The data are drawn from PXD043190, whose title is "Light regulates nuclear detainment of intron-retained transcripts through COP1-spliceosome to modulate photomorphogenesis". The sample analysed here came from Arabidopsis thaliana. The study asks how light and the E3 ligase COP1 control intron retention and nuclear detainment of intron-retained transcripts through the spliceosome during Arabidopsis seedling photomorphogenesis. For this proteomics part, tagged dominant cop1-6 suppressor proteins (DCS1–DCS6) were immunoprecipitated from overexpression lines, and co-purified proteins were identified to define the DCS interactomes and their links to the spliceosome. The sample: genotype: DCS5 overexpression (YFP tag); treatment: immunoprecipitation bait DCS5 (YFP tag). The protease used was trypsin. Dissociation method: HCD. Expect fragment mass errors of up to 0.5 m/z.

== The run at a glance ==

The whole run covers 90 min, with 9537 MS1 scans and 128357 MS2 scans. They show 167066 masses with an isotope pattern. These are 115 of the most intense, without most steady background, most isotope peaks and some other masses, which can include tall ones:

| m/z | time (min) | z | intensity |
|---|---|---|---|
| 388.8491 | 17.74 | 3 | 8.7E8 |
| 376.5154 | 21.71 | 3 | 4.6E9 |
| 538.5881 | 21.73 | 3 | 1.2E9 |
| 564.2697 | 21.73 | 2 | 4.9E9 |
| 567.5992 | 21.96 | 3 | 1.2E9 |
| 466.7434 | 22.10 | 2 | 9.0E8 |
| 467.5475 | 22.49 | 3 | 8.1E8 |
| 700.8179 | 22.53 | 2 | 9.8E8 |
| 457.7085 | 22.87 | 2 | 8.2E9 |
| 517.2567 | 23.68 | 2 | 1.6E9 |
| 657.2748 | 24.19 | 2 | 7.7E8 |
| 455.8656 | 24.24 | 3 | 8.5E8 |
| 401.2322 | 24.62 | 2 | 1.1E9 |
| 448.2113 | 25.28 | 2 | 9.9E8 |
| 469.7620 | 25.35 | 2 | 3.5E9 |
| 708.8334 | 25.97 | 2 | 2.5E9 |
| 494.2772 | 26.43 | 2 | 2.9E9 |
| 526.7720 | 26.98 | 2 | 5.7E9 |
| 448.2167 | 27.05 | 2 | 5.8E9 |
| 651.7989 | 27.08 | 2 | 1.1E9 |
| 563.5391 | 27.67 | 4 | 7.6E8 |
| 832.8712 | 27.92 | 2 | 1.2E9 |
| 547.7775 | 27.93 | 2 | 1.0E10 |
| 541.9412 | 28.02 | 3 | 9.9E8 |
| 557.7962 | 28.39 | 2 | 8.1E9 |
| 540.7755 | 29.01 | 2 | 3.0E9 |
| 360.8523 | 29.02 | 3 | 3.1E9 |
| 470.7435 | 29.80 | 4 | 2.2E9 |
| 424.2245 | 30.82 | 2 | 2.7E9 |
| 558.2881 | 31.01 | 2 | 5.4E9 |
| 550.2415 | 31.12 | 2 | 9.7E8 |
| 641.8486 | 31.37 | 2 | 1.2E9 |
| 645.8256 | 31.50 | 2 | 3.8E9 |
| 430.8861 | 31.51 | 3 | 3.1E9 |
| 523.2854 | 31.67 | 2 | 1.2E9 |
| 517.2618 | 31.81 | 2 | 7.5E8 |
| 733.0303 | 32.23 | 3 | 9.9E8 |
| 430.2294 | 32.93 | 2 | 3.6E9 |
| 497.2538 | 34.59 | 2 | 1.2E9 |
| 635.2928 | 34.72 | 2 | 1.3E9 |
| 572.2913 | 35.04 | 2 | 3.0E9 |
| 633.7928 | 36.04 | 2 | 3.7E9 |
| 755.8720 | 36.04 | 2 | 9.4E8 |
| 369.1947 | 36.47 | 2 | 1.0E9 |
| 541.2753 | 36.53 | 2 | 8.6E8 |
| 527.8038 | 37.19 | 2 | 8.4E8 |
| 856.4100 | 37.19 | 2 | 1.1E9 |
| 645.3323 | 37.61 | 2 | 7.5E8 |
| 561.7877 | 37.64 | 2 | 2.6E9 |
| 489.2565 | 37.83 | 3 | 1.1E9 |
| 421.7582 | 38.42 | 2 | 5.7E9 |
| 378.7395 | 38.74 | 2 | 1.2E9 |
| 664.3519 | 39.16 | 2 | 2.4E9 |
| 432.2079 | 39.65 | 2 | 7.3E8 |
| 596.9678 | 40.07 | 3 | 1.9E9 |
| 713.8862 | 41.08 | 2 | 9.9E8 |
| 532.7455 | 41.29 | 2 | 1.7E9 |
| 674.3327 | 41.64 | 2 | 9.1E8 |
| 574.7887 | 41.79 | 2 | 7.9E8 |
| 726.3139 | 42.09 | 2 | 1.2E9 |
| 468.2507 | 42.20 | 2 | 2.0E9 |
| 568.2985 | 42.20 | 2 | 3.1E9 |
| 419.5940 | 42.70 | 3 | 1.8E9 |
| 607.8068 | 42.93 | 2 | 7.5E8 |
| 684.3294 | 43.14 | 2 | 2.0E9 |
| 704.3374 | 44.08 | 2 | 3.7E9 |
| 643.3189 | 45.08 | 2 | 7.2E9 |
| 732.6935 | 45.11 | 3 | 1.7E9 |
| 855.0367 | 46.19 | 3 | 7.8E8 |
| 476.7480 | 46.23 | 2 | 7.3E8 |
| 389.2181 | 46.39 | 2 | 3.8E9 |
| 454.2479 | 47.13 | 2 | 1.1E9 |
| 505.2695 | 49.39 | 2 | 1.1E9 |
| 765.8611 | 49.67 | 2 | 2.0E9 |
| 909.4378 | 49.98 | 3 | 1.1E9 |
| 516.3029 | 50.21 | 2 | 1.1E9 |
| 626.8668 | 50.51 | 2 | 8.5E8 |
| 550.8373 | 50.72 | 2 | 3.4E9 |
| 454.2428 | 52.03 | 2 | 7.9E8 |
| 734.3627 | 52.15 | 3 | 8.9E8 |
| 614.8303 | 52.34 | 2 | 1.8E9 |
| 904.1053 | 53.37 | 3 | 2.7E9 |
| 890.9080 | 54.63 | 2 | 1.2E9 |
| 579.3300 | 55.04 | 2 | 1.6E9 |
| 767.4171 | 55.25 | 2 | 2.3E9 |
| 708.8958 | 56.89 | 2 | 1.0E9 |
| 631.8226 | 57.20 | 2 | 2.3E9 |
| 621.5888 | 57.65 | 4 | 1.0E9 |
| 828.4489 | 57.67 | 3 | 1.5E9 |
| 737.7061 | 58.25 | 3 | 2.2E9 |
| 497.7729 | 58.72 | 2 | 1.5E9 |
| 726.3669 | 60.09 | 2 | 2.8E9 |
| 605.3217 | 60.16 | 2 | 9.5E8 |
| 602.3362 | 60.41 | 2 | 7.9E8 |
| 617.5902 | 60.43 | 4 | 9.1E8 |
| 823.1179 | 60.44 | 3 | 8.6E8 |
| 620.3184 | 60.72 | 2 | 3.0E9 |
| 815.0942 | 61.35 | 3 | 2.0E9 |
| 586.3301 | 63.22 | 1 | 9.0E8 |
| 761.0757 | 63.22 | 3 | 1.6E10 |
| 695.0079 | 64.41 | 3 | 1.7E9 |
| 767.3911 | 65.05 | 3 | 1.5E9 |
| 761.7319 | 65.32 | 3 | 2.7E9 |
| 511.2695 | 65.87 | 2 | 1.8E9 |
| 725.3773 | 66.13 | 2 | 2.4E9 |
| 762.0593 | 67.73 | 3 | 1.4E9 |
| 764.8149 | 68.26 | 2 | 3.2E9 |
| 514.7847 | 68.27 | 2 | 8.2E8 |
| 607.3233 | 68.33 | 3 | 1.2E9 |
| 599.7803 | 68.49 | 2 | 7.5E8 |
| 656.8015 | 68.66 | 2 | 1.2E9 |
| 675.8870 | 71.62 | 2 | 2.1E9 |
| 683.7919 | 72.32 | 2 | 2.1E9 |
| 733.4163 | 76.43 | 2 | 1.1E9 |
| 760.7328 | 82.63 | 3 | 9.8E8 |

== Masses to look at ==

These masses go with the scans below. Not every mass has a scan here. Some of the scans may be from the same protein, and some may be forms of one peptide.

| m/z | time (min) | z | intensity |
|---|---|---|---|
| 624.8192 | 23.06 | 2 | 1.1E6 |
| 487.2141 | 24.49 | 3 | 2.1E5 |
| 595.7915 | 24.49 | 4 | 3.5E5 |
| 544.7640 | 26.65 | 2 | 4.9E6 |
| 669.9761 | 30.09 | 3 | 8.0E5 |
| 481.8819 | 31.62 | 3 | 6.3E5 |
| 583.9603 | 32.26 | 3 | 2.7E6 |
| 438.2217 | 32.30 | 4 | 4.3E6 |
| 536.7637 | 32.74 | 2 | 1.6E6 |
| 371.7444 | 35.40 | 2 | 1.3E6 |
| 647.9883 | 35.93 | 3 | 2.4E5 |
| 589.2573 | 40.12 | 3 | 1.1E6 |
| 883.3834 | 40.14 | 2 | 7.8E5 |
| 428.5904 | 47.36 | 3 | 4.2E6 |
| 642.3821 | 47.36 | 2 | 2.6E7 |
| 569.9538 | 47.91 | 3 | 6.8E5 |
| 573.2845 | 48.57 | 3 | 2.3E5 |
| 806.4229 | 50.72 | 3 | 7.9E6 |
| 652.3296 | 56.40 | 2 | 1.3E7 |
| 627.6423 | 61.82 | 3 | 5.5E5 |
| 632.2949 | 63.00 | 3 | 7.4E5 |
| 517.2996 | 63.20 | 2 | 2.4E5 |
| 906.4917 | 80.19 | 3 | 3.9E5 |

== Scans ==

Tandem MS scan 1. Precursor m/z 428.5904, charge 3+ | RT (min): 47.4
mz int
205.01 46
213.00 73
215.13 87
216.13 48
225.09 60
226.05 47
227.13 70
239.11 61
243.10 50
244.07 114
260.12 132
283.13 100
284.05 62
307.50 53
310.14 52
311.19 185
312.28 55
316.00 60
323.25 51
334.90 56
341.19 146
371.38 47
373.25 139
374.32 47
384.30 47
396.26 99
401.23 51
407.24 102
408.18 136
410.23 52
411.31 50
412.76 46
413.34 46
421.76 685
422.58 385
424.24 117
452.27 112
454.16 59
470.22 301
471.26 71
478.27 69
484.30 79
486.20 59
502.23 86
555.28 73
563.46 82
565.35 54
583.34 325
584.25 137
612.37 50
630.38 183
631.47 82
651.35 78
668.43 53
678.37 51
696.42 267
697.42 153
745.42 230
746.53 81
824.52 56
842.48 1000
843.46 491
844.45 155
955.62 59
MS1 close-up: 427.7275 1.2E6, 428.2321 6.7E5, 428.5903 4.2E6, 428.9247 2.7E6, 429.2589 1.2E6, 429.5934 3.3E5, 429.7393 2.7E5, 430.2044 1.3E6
Matches:
1. GTGLIPDKEILK (confidence 99%)
Fragment ions: y2 +LK (260.12) | y3 +I (373.25) | y4 +E (502.23) | y5 +K (630.38) | y6 +D (745.42) | y7 +P (842.48) | y7(2+) (421.76) | y8 +I (955.62) | y8(2+) (478.27) | y10(2+) +GL (563.46) | y4-18 (484.30) | y5-18 (612.37) | b4-18 (311.19) | b5-18 (424.24) | y3 13C (374.32) | y5 13C (631.47) | y6 13C (746.53) | y7 13C (843.46)

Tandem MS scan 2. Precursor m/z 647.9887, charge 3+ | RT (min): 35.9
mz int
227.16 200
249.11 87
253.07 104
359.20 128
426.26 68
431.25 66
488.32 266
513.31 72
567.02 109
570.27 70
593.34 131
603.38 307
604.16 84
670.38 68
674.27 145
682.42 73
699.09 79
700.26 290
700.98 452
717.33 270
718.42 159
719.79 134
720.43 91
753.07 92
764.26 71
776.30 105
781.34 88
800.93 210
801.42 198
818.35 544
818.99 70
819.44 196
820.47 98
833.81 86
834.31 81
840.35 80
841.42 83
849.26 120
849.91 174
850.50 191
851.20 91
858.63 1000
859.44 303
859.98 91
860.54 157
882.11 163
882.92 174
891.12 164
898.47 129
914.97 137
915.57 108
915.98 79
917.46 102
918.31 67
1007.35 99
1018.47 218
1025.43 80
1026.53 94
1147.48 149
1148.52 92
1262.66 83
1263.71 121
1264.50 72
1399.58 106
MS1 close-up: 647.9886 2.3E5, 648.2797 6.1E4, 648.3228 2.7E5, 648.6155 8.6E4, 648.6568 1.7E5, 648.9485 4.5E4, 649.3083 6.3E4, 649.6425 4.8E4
Matches:
1. LISTQHDETVTNDEIAR (confidence 99%)
Fragment ions: y3 +IAR (359.20) | y4 +E (488.32) | y5 +D (603.38) | y6 +N (717.33) | y7 +T (818.35) | y8 +V (917.46) | y9 +T (1018.47) | y10 +E (1147.48) | y11 +D (1262.66) | y12 +H (1399.58) | y13(2+) +Q (764.26) | y15(2+) +ST (858.63) | y16(2+) +I (914.97) | b2 +LI (227.16) | b9 (1025.43) | b9(2+) (513.31) | b12(2+) +VTN (670.38) | y7-17 (801.42) | y12(2+) or y6-17 (700.26) | b15-17(2+) or b15-18(2+) (840.35) | y6 13C (718.42) | y8 13C (918.31) | y10 13C (1148.52)

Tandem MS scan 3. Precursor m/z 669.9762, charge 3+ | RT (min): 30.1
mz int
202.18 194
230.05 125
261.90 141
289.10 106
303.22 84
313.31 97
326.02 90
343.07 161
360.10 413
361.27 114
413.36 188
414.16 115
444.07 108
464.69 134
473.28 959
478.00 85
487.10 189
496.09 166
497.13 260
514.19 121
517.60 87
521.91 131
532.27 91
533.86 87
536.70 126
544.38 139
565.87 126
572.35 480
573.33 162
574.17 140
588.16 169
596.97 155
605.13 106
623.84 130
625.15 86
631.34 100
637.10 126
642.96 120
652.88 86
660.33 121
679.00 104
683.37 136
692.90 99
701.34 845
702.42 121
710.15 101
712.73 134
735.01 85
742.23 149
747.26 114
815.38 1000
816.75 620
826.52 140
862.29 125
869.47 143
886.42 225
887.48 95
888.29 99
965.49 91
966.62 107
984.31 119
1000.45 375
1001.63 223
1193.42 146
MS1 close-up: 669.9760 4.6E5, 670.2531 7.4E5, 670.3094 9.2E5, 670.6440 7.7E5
Matches:
1. QTGSGTQSNM[Oxidation]NANEVIANR (confidence 99%)
Fragment ions: y2 +NR (289.10) | y3 +A (360.10) | y4 +I (473.28) | y5 +V (572.35) | y6 +E (701.34) | y7 +N (815.38) | y8 +A (886.42) | y9 +N (1000.45) | y11(2+) +NM[Oxidation] (631.34) | b2 +QT (230.05) | b6 (532.27) | b7 +Q (660.33) | b8 +S (747.26) | b12 (1193.42) | y6-18 (683.37) | b6-18 (514.19) | b12-18(2+) (588.16) | y3 13C (361.27) | y5 13C (573.33) | y6 13C (702.42) | y8 13C (887.48) | y9 13C (1001.63)

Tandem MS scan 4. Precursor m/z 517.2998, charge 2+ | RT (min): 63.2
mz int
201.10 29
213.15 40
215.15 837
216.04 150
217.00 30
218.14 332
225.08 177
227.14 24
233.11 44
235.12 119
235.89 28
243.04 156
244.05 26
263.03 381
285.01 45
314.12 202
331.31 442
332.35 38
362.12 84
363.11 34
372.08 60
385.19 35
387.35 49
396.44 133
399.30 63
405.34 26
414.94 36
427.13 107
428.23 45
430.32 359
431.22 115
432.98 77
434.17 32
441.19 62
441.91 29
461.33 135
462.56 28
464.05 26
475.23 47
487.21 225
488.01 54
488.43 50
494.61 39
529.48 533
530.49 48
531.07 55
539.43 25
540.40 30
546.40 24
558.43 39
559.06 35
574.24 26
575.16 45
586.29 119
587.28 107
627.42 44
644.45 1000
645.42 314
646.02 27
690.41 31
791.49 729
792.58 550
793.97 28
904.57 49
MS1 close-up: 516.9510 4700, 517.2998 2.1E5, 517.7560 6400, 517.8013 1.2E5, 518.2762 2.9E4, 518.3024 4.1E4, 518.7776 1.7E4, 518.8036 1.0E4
Matches:
1. ELFDVVIAK (confidence 99%)
Fragment ions: y2 +AK (218.14) | y3 +I (331.31) | y4 +V (430.32) | y5 +V (529.48) | y6 +D (644.45) | y7 +F (791.49) | y7(2+) (396.44) | y8 +L (904.57) | b2 +EL (243.04) | y2-17 (201.10) | y6-17 (627.42) | b2-18 (225.08) | b4-18 (487.21) | b5-18 (586.29) | a2 (215.15) | a3 (362.12) | y4 13C (431.22) | y5 13C (530.49) | y6 13C (645.42)

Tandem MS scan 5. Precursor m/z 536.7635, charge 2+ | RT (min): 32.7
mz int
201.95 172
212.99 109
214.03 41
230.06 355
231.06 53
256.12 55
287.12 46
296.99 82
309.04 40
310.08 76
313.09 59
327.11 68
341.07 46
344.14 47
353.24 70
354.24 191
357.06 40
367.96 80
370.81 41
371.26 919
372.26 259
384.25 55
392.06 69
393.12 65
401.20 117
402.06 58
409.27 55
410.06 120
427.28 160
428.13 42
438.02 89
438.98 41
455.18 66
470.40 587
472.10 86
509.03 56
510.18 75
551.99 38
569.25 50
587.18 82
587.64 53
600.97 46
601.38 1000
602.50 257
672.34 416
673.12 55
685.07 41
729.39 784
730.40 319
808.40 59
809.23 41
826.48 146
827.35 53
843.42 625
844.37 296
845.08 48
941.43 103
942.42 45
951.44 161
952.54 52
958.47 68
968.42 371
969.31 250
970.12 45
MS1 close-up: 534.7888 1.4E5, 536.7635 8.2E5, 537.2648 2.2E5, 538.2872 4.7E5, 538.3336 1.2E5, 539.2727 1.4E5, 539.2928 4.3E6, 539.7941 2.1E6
Matches:
1. NDNGAMVPVR (confidence 99%)
Fragment ions: y3 +PVR (371.26) | y4 +V (470.40) | y5 +M (601.38) | y6 +A (672.34) | y7 +G (729.39) | y8 +N (843.42) | y9 +D (958.47) | b2 +ND (230.06) | b3 +N (344.14) | b4 +G (401.20) | b5 +A (472.10) | y2-18 (256.12) | y3-18 (353.24) | y3-17 (354.24) | y8-17 (826.48) | y9-17 (941.43) | b2-17 (212.99) | b3-17 (327.11) | b4-17 (384.25) | b5-17 (455.18) | a2 (201.95) | y3 13C (372.26) | y5 13C (602.50) | y7 13C (730.40) | y8-17 13C (827.35) | y8 13C (844.37) | y9-17 13C (942.42)

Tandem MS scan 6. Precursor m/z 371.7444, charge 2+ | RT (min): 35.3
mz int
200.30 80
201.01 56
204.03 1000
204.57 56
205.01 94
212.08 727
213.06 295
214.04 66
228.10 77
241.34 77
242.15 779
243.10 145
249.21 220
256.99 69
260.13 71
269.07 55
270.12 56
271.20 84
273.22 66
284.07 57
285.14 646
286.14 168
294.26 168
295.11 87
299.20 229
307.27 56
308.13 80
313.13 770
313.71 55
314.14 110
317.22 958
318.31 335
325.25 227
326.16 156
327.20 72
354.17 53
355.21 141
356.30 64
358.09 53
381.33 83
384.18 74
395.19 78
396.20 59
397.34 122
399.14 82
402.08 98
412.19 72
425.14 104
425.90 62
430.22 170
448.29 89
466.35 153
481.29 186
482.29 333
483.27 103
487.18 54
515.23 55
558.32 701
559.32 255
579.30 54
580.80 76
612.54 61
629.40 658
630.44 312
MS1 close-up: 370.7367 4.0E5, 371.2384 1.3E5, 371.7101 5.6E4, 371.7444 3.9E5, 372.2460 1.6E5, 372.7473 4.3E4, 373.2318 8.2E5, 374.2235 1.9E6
Matches:
1. IAQILGK (confidence 55%)
2. AIQAVLK (confidence 15%)
Fragment ions for the first candidate: y2 +GK (204.03) | y3 +L (317.22) | y4 +I (430.22) | y5 +Q (558.32) | y6 +A (629.40) | b3 +IAQ (313.13) | y3-18 (299.20) | b6-17 (579.30) | a3 (285.14) | y5 13C (559.32) | y6 13C (630.44)

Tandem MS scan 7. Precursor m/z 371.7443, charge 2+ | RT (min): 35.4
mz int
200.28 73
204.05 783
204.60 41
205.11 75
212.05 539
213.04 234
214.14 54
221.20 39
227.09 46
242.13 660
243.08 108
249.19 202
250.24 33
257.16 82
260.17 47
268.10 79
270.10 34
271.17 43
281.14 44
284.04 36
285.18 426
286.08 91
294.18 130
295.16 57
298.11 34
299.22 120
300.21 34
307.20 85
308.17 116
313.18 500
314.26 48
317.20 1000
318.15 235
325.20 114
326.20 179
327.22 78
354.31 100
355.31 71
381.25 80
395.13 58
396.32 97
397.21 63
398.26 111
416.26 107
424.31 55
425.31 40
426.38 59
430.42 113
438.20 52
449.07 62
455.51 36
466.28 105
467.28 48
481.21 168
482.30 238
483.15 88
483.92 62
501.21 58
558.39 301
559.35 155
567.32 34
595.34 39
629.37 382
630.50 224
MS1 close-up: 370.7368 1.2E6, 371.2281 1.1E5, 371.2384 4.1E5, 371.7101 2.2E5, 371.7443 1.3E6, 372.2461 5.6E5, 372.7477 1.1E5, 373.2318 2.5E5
Matches:
1. IAQILGK (confidence 50%)
2. LAGAIIGK (confidence 10%)
3. ALQILGK (confidence 5%)
Fragment ions for the first candidate: y2 +GK (204.05) | y3 +L (317.20) | y4 +I (430.42) | y5 +Q (558.39) | y6 +A (629.37) | b3 +IAQ (313.18) | b4 +I (426.38) | y3-18 (299.22) | a3 (285.18) | a4 (398.26)

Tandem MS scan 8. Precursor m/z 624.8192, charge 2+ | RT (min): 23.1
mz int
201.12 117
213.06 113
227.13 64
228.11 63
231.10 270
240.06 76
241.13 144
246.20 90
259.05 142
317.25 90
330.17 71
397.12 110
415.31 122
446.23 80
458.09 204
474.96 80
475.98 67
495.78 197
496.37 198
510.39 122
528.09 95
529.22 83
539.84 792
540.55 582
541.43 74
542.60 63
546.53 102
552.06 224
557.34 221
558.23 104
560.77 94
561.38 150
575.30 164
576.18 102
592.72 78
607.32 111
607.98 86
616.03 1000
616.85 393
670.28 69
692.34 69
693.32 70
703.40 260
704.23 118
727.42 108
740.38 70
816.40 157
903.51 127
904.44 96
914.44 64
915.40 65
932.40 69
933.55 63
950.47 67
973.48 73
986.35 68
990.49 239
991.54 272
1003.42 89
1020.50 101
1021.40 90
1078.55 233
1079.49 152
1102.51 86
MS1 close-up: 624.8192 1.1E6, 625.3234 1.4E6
Matches:
1. EESSIKEEAVK (confidence 99%)
Fragment ions: y2 +VK (246.20) | y3 +A (317.25) | y4 +E (446.23) | y5 +E (575.30) | y6 +K (703.40) | y7 +I (816.40) | y8 +S (903.51) | y9 +S (990.49) | y9(2+) (495.78) | b2 +EE (259.05) | b8 (932.40) | b9 +A (1003.42) | b10 +V (1102.51) | y9-17 (973.48) | b2-18 (241.13) | b8-18 (914.44) | b8-17 (915.40) | b9-17 (986.35) | a2 (231.10) | prec-18(2+) (616.03) | y6 13C (704.23)

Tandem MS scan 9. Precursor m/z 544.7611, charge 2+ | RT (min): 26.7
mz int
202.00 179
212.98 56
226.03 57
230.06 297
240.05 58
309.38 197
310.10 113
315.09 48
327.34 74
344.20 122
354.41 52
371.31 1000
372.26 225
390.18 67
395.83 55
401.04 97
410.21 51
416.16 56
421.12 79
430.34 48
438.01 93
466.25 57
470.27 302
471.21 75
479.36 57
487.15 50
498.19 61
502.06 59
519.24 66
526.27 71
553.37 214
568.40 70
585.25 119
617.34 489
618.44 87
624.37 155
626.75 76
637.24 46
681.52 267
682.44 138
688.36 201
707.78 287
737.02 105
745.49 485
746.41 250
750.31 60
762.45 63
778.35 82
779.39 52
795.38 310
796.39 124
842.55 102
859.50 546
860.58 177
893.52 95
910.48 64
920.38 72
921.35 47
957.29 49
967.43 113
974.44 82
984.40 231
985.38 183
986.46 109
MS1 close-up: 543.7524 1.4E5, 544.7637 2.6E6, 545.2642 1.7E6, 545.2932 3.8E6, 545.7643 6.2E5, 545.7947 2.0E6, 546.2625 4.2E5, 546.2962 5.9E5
Against scan 5, this peptide measures about 16.00 Da heavier. Shared peaks include that scan's b2, b3, b4, y3 and y4. Moved by the same mass: scan 5's y5 to 617.34, y6 to 688.36, y7 to 745.49, y8 to 859.50, y9 to 974.44.
Matches:
1. NDNGAM[Oxidation]VPVR (confidence 99%)
Fragment ions: y3 +PVR (371.31) | y4 +V (470.27) | y5 +M[Oxidation] (617.34) | y5(2+) (309.38) | y6 +A (688.36) | y7 +G (745.49) | y8 +N (859.50) | y8(2+) (430.34) | y9 +D (974.44) | b2 +ND (230.06) | b3 +N (344.20) | b4 +G (401.04) | b2-17 (212.98) | a2 (202.00) | y3 13C (372.26) | y4 13C (471.21) | y5 13C (618.44) | y7 13C (746.41) | y8 13C (860.58)

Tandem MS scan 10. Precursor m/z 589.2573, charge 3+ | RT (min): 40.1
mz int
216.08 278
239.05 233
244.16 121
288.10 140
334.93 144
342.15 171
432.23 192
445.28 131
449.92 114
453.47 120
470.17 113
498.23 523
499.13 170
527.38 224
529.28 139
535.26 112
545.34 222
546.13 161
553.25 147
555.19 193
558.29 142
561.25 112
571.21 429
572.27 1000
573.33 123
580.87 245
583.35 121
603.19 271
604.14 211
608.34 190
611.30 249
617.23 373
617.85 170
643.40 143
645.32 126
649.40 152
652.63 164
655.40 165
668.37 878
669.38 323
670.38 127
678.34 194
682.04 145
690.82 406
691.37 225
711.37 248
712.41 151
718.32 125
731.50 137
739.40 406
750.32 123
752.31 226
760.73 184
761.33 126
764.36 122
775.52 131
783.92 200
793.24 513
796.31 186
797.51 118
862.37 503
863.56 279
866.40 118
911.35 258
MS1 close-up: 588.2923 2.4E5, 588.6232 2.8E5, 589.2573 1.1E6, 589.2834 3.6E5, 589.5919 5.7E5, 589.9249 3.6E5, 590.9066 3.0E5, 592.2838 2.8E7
Matches:
1. RPEDIGAGDQGHM[Oxidation]FGY (confidence 99%)
Fragment ions: y2 +GY (239.05) | b4 (498.23) | b5 +I (611.30) | b6 +G (668.37) | b7 +A (739.40) | b9 +GD (911.35) | b12(2+) +QGH (617.23) | b13(2+) +M[Oxidation] (690.82) | b14(2+) +F (764.36) | b15(2+) +G (793.24) | a7 (711.37) | b8 or y15-18(2+) (796.31) | b4 13C (499.13) | b6 13C (669.38)

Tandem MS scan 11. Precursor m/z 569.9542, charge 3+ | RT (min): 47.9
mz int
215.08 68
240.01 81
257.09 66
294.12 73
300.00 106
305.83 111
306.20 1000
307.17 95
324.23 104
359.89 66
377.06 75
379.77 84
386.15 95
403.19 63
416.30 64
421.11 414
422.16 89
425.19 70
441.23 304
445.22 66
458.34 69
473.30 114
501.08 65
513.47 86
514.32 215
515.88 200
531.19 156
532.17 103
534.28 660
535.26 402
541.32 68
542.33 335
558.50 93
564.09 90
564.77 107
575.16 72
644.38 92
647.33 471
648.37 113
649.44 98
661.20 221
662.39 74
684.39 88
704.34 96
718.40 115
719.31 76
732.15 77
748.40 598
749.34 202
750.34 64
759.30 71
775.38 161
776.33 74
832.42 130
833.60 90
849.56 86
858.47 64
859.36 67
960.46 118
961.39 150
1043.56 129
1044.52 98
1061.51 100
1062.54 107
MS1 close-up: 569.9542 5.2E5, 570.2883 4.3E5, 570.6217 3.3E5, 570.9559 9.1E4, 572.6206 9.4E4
Matches:
1. KQEAGFGGGQTIIDMR (confidence 99%)
Fragment ions: y2 +MR (306.20) | y3 +D (421.11) | y4 +I (534.28) | y5 +I (647.33) | y5(2+) (324.23) | y6 +T (748.40) | b2 +KQ (257.09) | b3 +E (386.15) | b5 +AG (514.32) | b7 +FG (718.40) | b7(2+) (359.89) | b8 +G (775.38) | b9 +G (832.42) | b10 +Q (960.46) | b11 +T (1061.51) | b11(2+) (531.19) | y3-18 (403.19) | y7-18 (858.47) | y7-17 (859.36) | y8-18(2+) (458.34) | b13(2+) or b6-17 (644.38) | prec-18(3+) (564.09) | y3 13C (422.16) | y5 13C (648.37) | y6 13C (749.34) | b8 13C (776.33) | b9 13C (833.60)

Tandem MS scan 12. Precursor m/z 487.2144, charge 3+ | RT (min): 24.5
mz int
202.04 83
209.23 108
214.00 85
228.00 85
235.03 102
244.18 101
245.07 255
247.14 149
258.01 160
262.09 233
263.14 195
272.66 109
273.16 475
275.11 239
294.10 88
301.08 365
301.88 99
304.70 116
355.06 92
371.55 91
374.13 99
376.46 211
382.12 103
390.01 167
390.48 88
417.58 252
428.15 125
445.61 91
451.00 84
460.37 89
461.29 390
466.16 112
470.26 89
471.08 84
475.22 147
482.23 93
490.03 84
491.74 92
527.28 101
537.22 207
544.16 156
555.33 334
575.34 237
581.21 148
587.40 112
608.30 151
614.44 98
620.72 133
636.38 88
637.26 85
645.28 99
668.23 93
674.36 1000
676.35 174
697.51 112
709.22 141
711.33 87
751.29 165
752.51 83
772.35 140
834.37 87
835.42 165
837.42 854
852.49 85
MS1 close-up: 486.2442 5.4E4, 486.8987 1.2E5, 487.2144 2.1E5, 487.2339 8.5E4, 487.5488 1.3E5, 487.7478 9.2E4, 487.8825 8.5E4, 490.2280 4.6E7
Matches:
1. HHVDFDTM[Oxidation]AGADK (confidence 99%)
Fragment ions: y2 +DK (262.09) | y4 +GA (390.01) | y5 +A (461.29) | y6 +M[Oxidation] (608.30) | y6(2+) (304.70) | y7 +T (709.22) | y7(2+) (355.06) | b2 +HH (275.11) | b3 +V (374.13) | b5 +DF (636.38) | b6 +D (751.29) | b7 +T (852.49) | b10-18(2+) (555.33) | a2 (247.14)

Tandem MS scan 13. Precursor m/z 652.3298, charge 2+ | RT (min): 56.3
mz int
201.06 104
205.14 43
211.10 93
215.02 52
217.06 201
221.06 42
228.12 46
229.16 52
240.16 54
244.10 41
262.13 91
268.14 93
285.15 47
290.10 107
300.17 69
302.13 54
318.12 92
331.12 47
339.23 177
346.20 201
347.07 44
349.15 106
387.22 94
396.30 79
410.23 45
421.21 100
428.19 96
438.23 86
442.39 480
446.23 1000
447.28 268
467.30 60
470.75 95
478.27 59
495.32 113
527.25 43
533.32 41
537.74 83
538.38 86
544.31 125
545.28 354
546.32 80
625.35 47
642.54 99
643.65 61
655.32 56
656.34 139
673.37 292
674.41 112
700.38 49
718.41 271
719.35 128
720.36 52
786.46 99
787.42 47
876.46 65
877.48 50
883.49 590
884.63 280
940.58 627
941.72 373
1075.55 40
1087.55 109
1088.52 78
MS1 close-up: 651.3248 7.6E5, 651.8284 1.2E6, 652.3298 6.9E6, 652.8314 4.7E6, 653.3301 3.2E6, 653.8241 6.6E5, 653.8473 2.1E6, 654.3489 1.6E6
Matches:
1. DTFGPIQVPSDK (confidence 99%)
Fragment ions: y2 +DK (262.13) | y3 +S (349.15) | y4 +P (446.23) | y5 +V (545.28) | y6 +Q (673.37) | y7 +I (786.46) | y8 +P (883.49) | y8(2+) (442.39) | y9 +G (940.58) | y9(2+) (470.75) | y10 +F (1087.55) | y10(2+) (544.31) | b2 +DT (217.06) | b4 +FG (421.21) | y2-18 (244.10) | y3-18 (331.12) | y4-18 (428.19) | y5-18 (527.25) | y6-18 (655.32) | y6-17 (656.34) | b3-18 (346.20) | y4 13C (447.28) | y5 13C (546.32) | y6 13C (674.41) | y7 13C (787.42) | y8 13C (884.63) | y9 13C (941.72) | y10 13C (1088.52)

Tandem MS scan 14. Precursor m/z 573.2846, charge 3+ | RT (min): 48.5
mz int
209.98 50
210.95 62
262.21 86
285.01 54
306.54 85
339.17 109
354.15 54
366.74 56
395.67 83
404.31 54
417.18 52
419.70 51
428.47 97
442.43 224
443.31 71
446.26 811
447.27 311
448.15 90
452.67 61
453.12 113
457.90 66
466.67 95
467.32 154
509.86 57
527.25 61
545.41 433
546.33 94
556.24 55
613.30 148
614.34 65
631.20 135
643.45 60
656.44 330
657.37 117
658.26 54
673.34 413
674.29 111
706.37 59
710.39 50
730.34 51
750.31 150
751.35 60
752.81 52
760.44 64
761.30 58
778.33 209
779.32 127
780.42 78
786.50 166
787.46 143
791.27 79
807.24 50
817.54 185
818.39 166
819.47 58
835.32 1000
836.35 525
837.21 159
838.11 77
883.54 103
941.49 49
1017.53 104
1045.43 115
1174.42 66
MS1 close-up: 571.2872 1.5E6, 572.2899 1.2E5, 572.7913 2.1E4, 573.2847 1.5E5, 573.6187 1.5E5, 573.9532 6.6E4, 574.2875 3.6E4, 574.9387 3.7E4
Against scan 13, this peptide measures about 414.19 Da heavier. Shared peaks include that scan's y2, y4, y5, y6, y8 and y8(2+). Moved by the same mass: scan 13's b2 to 631.20 (b5 here), b4 to 835.32 (b7 here).
Matches:
1. EERDTFGPIQVPSDK (confidence 99%)
Fragment ions: y2 +DK (262.21) | y4 +PS (446.26) | y5 +V (545.41) | y6 +Q (673.34) | y8 +PI (883.54) | y8(2+) (442.43) | y13(2+) (730.34) | b5 (631.20) | b6 +F (778.33) | b7 +G (835.32) | b8(2+) +P (466.67) | b9 +I (1045.43) | y5-18 (527.25) | y12-18(2+) (643.45) | b5-18 (613.30) | b6-18 (760.44) | a6 (750.31) | y7 or b14(2+) (786.50) | y4 13C (447.27) | y5 13C (546.33) | b5-18 13C (614.34) | y6 13C (674.29) | b6 13C (779.32) | b7 13C (836.35)

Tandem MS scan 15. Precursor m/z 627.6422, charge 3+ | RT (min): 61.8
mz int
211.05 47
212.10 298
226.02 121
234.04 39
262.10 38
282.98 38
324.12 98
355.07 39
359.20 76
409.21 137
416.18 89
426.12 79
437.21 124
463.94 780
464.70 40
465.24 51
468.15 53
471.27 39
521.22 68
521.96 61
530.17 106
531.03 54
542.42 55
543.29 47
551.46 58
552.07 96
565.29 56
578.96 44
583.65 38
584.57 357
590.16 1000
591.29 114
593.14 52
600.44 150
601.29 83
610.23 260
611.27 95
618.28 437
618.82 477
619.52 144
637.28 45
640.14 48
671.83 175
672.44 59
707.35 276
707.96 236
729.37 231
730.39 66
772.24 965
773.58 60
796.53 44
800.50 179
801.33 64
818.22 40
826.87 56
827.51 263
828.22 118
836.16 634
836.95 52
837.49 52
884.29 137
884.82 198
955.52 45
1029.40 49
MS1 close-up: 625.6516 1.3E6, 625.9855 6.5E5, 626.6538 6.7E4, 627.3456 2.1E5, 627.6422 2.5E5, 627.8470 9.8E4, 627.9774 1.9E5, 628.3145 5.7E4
Matches:
1. LPQEASVDDLRDYFGR (confidence 99%)
Fragment ions: y4 (542.42) | y7(2+) +LRD (463.94) | y9(2+) +DD (578.96) | y11(2+) +SV (671.83) | y13(2+) +EA (772.24) | y14(2+) +Q (836.16) | y15(2+) +P (884.82) | y15(3+) (590.16) | b2 +LP (211.05) | b4 +QE (468.15) | b9 (955.52) | y12(2+) or b7-18 (707.35)

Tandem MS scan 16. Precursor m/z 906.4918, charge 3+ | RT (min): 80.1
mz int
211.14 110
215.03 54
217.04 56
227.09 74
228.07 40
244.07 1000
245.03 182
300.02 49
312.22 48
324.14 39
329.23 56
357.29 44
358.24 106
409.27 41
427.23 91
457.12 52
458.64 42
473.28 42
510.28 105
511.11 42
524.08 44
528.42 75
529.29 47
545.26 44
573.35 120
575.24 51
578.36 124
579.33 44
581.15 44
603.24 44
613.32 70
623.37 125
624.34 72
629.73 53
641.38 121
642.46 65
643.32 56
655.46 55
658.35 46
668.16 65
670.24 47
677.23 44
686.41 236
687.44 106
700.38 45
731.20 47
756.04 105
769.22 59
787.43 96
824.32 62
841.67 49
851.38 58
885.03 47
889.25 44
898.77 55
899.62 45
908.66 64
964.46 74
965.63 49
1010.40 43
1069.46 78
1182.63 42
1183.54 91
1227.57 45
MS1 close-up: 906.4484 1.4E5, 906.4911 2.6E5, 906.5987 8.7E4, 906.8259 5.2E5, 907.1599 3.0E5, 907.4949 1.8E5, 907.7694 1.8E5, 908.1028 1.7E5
Matches:
1. TLNPSQAEKEEGIIPLTDTLPIIPQ (confidence 90%)
Fragment ions: y2 +PQ (244.07) | y3 +I (357.29) | b2 +TL (215.03) | b3 +N (329.23) | b6 +PSQ (641.38) | b11 (1227.57) | b14(2+) +GII (756.04) | b4-17 (409.27) | b6-18 (623.37) | b6 13C (642.46)

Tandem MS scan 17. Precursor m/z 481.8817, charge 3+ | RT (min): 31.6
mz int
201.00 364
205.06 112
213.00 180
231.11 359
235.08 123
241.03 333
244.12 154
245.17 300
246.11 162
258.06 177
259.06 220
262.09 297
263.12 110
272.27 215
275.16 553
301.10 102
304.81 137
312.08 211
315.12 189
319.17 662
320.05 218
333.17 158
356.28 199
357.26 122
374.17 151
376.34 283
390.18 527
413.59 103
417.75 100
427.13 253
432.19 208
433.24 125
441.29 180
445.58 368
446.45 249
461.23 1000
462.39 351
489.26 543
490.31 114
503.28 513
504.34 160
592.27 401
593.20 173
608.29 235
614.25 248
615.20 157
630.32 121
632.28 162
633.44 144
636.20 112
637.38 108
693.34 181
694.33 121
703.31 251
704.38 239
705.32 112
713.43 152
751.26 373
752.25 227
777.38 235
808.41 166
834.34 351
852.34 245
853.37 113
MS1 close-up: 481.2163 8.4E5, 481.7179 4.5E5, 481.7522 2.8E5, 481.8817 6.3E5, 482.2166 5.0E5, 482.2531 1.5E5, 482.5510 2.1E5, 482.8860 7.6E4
Compared with scan 12, this peptide measures about 16.00 Da lighter. Recurring here: scan 12's b2, b3, b5, b6, b7, y2, y4 and y5. Shifted by that mass: scan 12's y6 to 592.27, y7 to 693.34.
Matches:
1. HHVDFDTMAGADK (confidence 99%)
Fragment ions: y2 +DK (262.09) | y3 +A (333.17) | y4 +G (390.18) | y5 +A (461.23) | y5(2+) (231.11) | y6 +M (592.27) | y7 +T (693.34) | y8 +D (808.41) | b2 +HH (275.16) | b3 +V (374.17) | b4 +D (489.26) | b5 +F (636.20) | b6 +D (751.26) | b6(2+) (376.34) | b7 +T (852.34) | y2-18 (244.12) | y3-18 (315.12) | b7-18 (834.34) | a5 (608.29) | y5 13C (462.39) | b4 13C (490.31) | y6 13C (593.20) | b6 13C (752.25) | b7 13C (853.37)

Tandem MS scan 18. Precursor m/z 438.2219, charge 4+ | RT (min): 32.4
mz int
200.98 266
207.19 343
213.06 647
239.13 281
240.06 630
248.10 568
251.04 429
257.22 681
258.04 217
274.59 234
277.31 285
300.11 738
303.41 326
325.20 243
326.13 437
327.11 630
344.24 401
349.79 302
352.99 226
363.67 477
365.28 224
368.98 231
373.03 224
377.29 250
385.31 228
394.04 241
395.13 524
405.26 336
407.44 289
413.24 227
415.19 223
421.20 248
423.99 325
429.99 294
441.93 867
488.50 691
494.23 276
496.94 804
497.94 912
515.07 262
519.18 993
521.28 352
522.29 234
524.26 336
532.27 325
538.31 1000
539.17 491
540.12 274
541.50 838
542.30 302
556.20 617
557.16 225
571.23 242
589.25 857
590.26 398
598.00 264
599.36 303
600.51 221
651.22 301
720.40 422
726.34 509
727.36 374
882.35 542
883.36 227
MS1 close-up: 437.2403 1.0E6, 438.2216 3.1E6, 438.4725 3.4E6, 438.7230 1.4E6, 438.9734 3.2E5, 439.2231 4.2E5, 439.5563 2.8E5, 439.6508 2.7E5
Matches:
1. QQSPDIAQGVHGHFTK (confidence 99%)
Fragment ions: y2 +TK (248.10) | y3 +F (395.13) | y4 +H (532.27) | y5 +G (589.25) | y6 +H (726.34) | y8 +GV (882.35) | y8(2+) (441.93) | y11(2+) +IAQ (598.00) | b5 (556.20) | y5-18 (571.23) | b2-18 (239.13) | y7(2+) or a4 (413.24) | y10(2+) or y15(3+) (541.50) | b5 13C (557.16) | y5 13C (590.26) | y8 13C (883.36)

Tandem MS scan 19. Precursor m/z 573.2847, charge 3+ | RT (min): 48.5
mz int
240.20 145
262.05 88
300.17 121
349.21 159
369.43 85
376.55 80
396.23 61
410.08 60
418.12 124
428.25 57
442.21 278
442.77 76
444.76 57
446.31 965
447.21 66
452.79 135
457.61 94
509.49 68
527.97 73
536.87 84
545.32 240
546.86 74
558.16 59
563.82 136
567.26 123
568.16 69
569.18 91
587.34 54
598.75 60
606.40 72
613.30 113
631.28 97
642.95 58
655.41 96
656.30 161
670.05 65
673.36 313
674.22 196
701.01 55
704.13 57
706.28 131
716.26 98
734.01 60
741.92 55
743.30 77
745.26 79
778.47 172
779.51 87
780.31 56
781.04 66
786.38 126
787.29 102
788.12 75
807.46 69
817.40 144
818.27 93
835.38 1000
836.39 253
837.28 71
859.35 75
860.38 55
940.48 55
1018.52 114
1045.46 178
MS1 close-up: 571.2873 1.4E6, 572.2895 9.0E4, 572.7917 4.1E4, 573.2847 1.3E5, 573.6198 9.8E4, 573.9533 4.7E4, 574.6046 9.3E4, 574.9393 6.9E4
The same precursor as scan 14 and at about the same time. The peaks in common include that scan's b5, b7, b9, y2, y4, y5, y6 and y8(2+).
Matches:
1. EERDTFGPIQVPSDK (confidence 99%)
Fragment ions: y2 +DK (262.05) | y3 +S (349.21) | y4 +P (446.31) | y5 +V (545.32) | y6 +Q (673.36) | y8(2+) +PI (442.21) | y9 +G (940.48) | b5 (631.28) | b7 +FG (835.38) | b7(2+) (418.12) | b9 +PI (1045.46) | b10(2+) +Q (587.34) | y4-18 (428.25) | y6-18 (655.41) | y6-17 (656.30) | b5-18 (613.30) | b7-18 (817.40) | y7 or b14(2+) (786.38) | prec-18(3+) (567.26) | y4 13C (447.21) | b7-18 13C (818.27) | b7 13C (836.39)

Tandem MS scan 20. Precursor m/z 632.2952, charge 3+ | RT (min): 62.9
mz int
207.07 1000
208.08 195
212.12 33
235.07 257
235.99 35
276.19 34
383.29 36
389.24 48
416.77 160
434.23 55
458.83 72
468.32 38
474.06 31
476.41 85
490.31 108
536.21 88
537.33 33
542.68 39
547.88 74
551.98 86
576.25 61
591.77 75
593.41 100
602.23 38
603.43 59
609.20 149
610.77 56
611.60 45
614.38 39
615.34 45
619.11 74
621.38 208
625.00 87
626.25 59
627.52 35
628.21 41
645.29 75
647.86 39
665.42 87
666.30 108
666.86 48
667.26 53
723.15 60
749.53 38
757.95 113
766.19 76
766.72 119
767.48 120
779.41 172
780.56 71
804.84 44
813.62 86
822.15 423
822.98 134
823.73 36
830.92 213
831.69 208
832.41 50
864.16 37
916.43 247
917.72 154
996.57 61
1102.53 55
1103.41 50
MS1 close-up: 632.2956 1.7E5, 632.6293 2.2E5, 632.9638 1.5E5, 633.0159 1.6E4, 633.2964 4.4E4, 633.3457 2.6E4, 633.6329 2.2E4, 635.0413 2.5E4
Matches:
1. SFESLDNWHNEFLTR (confidence 99%)
Fragment ions: y2 +TR (276.19) | y3 +L (389.24) | y5 +EF (665.42) | y6 +N (779.41) | y7 +H (916.43) | y7(2+) (458.83) | y8 +W (1102.53) | y8(2+) (551.98) | y9(2+) +N (609.20) | y10(2+) +D (666.30) | y12(2+) +SL (766.72) | y13(2+) +E (830.92) | b2 +SF (235.07) | b8(2+) (490.31) | y13-18(2+) (822.15) | a2 (207.07) | y4 or a5 (536.21) | y6 13C (780.56)

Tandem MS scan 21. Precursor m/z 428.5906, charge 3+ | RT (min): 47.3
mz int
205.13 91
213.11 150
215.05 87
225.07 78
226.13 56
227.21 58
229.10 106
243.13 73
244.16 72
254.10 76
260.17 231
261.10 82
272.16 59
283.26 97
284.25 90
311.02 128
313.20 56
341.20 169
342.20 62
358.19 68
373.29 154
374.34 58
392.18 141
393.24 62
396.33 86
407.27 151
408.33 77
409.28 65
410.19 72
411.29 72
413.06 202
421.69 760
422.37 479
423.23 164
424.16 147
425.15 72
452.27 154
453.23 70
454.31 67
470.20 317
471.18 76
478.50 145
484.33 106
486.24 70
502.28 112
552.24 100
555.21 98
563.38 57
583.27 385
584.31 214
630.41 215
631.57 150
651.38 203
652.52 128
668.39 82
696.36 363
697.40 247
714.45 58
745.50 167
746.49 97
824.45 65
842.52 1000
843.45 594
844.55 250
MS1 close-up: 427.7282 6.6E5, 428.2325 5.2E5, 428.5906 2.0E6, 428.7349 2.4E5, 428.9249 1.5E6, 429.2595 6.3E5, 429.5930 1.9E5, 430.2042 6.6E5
The same precursor as scan 1 and at about the same time. Recurring here: scan 1's y3, y4, y5, y6, y7, y7(2+), y8(2+) and y10(2+).
Matches:
1. GTGLIPDKEILK (confidence 99%)
Fragment ions: y2 +LK (260.17) | y3 +I (373.29) | y4 +E (502.28) | y5 +K (630.41) | y6 +D (745.50) | y7 +P (842.52) | y7(2+) (421.69) | y8(2+) +I (478.50) | y10(2+) +GL (563.38) | b8(2+) (392.18) | y4-18 (484.33) | y7-18 (824.45) | y6 13C (746.49) | y7 13C (843.45)

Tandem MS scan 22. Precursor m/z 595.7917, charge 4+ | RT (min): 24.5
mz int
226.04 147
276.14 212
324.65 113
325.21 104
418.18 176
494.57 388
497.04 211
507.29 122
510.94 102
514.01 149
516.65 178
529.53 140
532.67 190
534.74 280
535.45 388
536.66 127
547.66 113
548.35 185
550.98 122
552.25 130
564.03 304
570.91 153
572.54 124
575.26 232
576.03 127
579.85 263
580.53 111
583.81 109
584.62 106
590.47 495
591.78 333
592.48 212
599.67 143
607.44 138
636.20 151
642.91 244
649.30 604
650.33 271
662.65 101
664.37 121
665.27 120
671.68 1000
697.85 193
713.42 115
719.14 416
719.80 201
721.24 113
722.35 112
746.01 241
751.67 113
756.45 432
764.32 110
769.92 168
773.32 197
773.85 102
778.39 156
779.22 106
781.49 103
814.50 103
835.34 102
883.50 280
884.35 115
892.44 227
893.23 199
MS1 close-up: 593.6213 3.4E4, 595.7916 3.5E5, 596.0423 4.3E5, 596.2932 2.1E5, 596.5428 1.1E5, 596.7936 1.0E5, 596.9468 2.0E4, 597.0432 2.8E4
Matches:
1. KPPGGGLGGGGGM[Oxidation]GSEGKPHPGSNFK (confidence 99%)
Fragment ions: y5 (552.25) | y6 +P (649.30) | y8 +PH (883.50) | y13(2+) (671.68) | y15(2+) +GM[Oxidation] (773.32) | y24(3+) (719.14) | b2 +KP (226.04) | b7 (607.44) | b8 +G (664.37) | b10 +GG (778.39) | b11 +G (835.34) | b12 +G (892.44) | b15(2+) +M[Oxidation]GS (592.48) | y6 13C (650.33) | y8 13C (884.35)

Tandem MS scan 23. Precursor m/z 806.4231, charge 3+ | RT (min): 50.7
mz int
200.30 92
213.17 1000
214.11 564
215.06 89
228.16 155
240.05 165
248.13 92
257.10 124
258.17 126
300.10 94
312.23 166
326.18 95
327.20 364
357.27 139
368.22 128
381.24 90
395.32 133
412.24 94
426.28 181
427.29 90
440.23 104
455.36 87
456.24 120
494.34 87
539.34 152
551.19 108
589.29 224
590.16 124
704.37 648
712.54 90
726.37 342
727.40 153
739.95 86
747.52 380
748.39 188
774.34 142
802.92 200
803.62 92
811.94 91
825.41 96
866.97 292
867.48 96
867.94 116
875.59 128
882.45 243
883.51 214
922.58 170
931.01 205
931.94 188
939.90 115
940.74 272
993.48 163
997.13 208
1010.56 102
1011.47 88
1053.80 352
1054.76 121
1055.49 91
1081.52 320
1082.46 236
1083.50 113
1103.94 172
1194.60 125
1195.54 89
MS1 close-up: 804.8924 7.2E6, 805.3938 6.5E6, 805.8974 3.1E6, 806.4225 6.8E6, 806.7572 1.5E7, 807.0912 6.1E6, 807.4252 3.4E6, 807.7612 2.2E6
Compared with scan 18, this peptide measures about 667.39 Da heavier. The peaks in common include that scan's y2, y3, y5, y6 and y8.
Matches:
1. VLVNIEQQSPDIAQGVHGHFTK (confidence 99%)
Fragment ions: y2 +TK (248.13) | y3 +F (395.32) | y5 +GH (589.29) | y6 +H (726.37) | y7 +V (825.41) | y8 +G (882.45) | y9 +Q (1010.56) | y10 +A (1081.52) | y11 +I (1194.60) | y14(2+) +SPD (747.52) | y16(2+) +QQ (875.59) | y17(2+) +E (939.90) | y19(2+) +NI (1053.80) | b2 +VL (213.17) | b3 +V (312.23) | b4 +N (426.28) | b5 +I (539.34) | y9-17 or b9-18 (993.48) | y6 13C (727.40) | y10 13C (1082.46) | y11 13C (1195.54)

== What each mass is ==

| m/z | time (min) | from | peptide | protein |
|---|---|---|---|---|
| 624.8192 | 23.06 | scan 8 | EESSIKEEAVK | Nucleoporin (A0A178UWW7) |
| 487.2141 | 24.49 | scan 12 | HHVDFDTM[Oxidation]AGADK | SAP130A |
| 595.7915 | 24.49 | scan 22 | KPPGGGLGGGGGM[Oxidation]GSEGKPHPGSNFK | At3g12130 |
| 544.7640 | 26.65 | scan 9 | NDNGAM[Oxidation]VPVR | SAM2 |
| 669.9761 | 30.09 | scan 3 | QTGSGTQSNM[Oxidation]NANEVIANR | FUM1 (or a close relative) |
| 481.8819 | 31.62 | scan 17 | HHVDFDTMAGADK | SAP130A |
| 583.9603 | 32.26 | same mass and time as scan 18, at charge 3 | QQSPDIAQGVHGHFTK | SAM2 (or a close relative) |
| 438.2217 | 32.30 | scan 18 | QQSPDIAQGVHGHFTK | SAM2 (or a close relative) |
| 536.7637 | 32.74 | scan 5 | NDNGAMVPVR | SAM2 |
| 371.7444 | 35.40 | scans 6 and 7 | IAQILGK (uncertain) | - |
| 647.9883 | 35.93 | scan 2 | LISTQHDETVTNDEIAR | SAM2 (or a close relative) |
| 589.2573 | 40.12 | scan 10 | RPEDIGAGDQGHM[Oxidation]FGY | SAM2 |
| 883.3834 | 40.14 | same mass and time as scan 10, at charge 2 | RPEDIGAGDQGHM[Oxidation]FGY | SAM2 |
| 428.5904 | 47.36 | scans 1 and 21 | GTGLIPDKEILK | SAM2 |
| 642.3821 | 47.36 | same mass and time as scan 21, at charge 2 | GTGLIPDKEILK | SAM2 |
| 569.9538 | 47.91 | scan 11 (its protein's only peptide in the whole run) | KQEAGFGGGQTIIDMR | STIPL1 (rests on one peptide) |
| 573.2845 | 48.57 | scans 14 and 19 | EERDTFGPIQVPSDK | FUM1 (or a close relative) |
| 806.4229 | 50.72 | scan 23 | VLVNIEQQSPDIAQGVHGHFTK | SAM2 (or a close relative) |
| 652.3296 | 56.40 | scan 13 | DTFGPIQVPSDK | FUM1 (or a close relative) |
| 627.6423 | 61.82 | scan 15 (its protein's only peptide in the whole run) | LPQEASVDDLRDYFGR | hypothetical protein (A0A7G2F3V0) (rests on one peptide) |
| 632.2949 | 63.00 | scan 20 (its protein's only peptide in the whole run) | SFESLDNWHNEFLTR | RABG3B (rests on one peptide) |
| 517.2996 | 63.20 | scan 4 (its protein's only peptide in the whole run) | ELFDVVIAK | HAD-superfamily hydrolase, subfamily IG, 5'-nucleotidase (A0A178VR03) (rests on one peptide) |
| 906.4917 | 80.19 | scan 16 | TLNPSQAEKEEGIIPLTDTLPIIPQ | ER membrane protein complex subunit 1 (A0A7G2FBW7) |

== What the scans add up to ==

- Scans 1, 2, 5, 9, 10, 18, 21 and 23: 6 peptides of S-adenosylmethionine synthase 2 (SAM2, P17562). These scans cover residues 92-129, 178-187, 192-208 and 324-335 of its 393 residues. 3 of the peptides could also come from a close relative.
- Scans 3, 13, 14 and 19: 3 peptides of Fumarate hydratase 1, mitochondrial (FUM1, P93033). These scans cover residues 34-48 and 124-142 of its 492 residues. Each could also come from a close relative.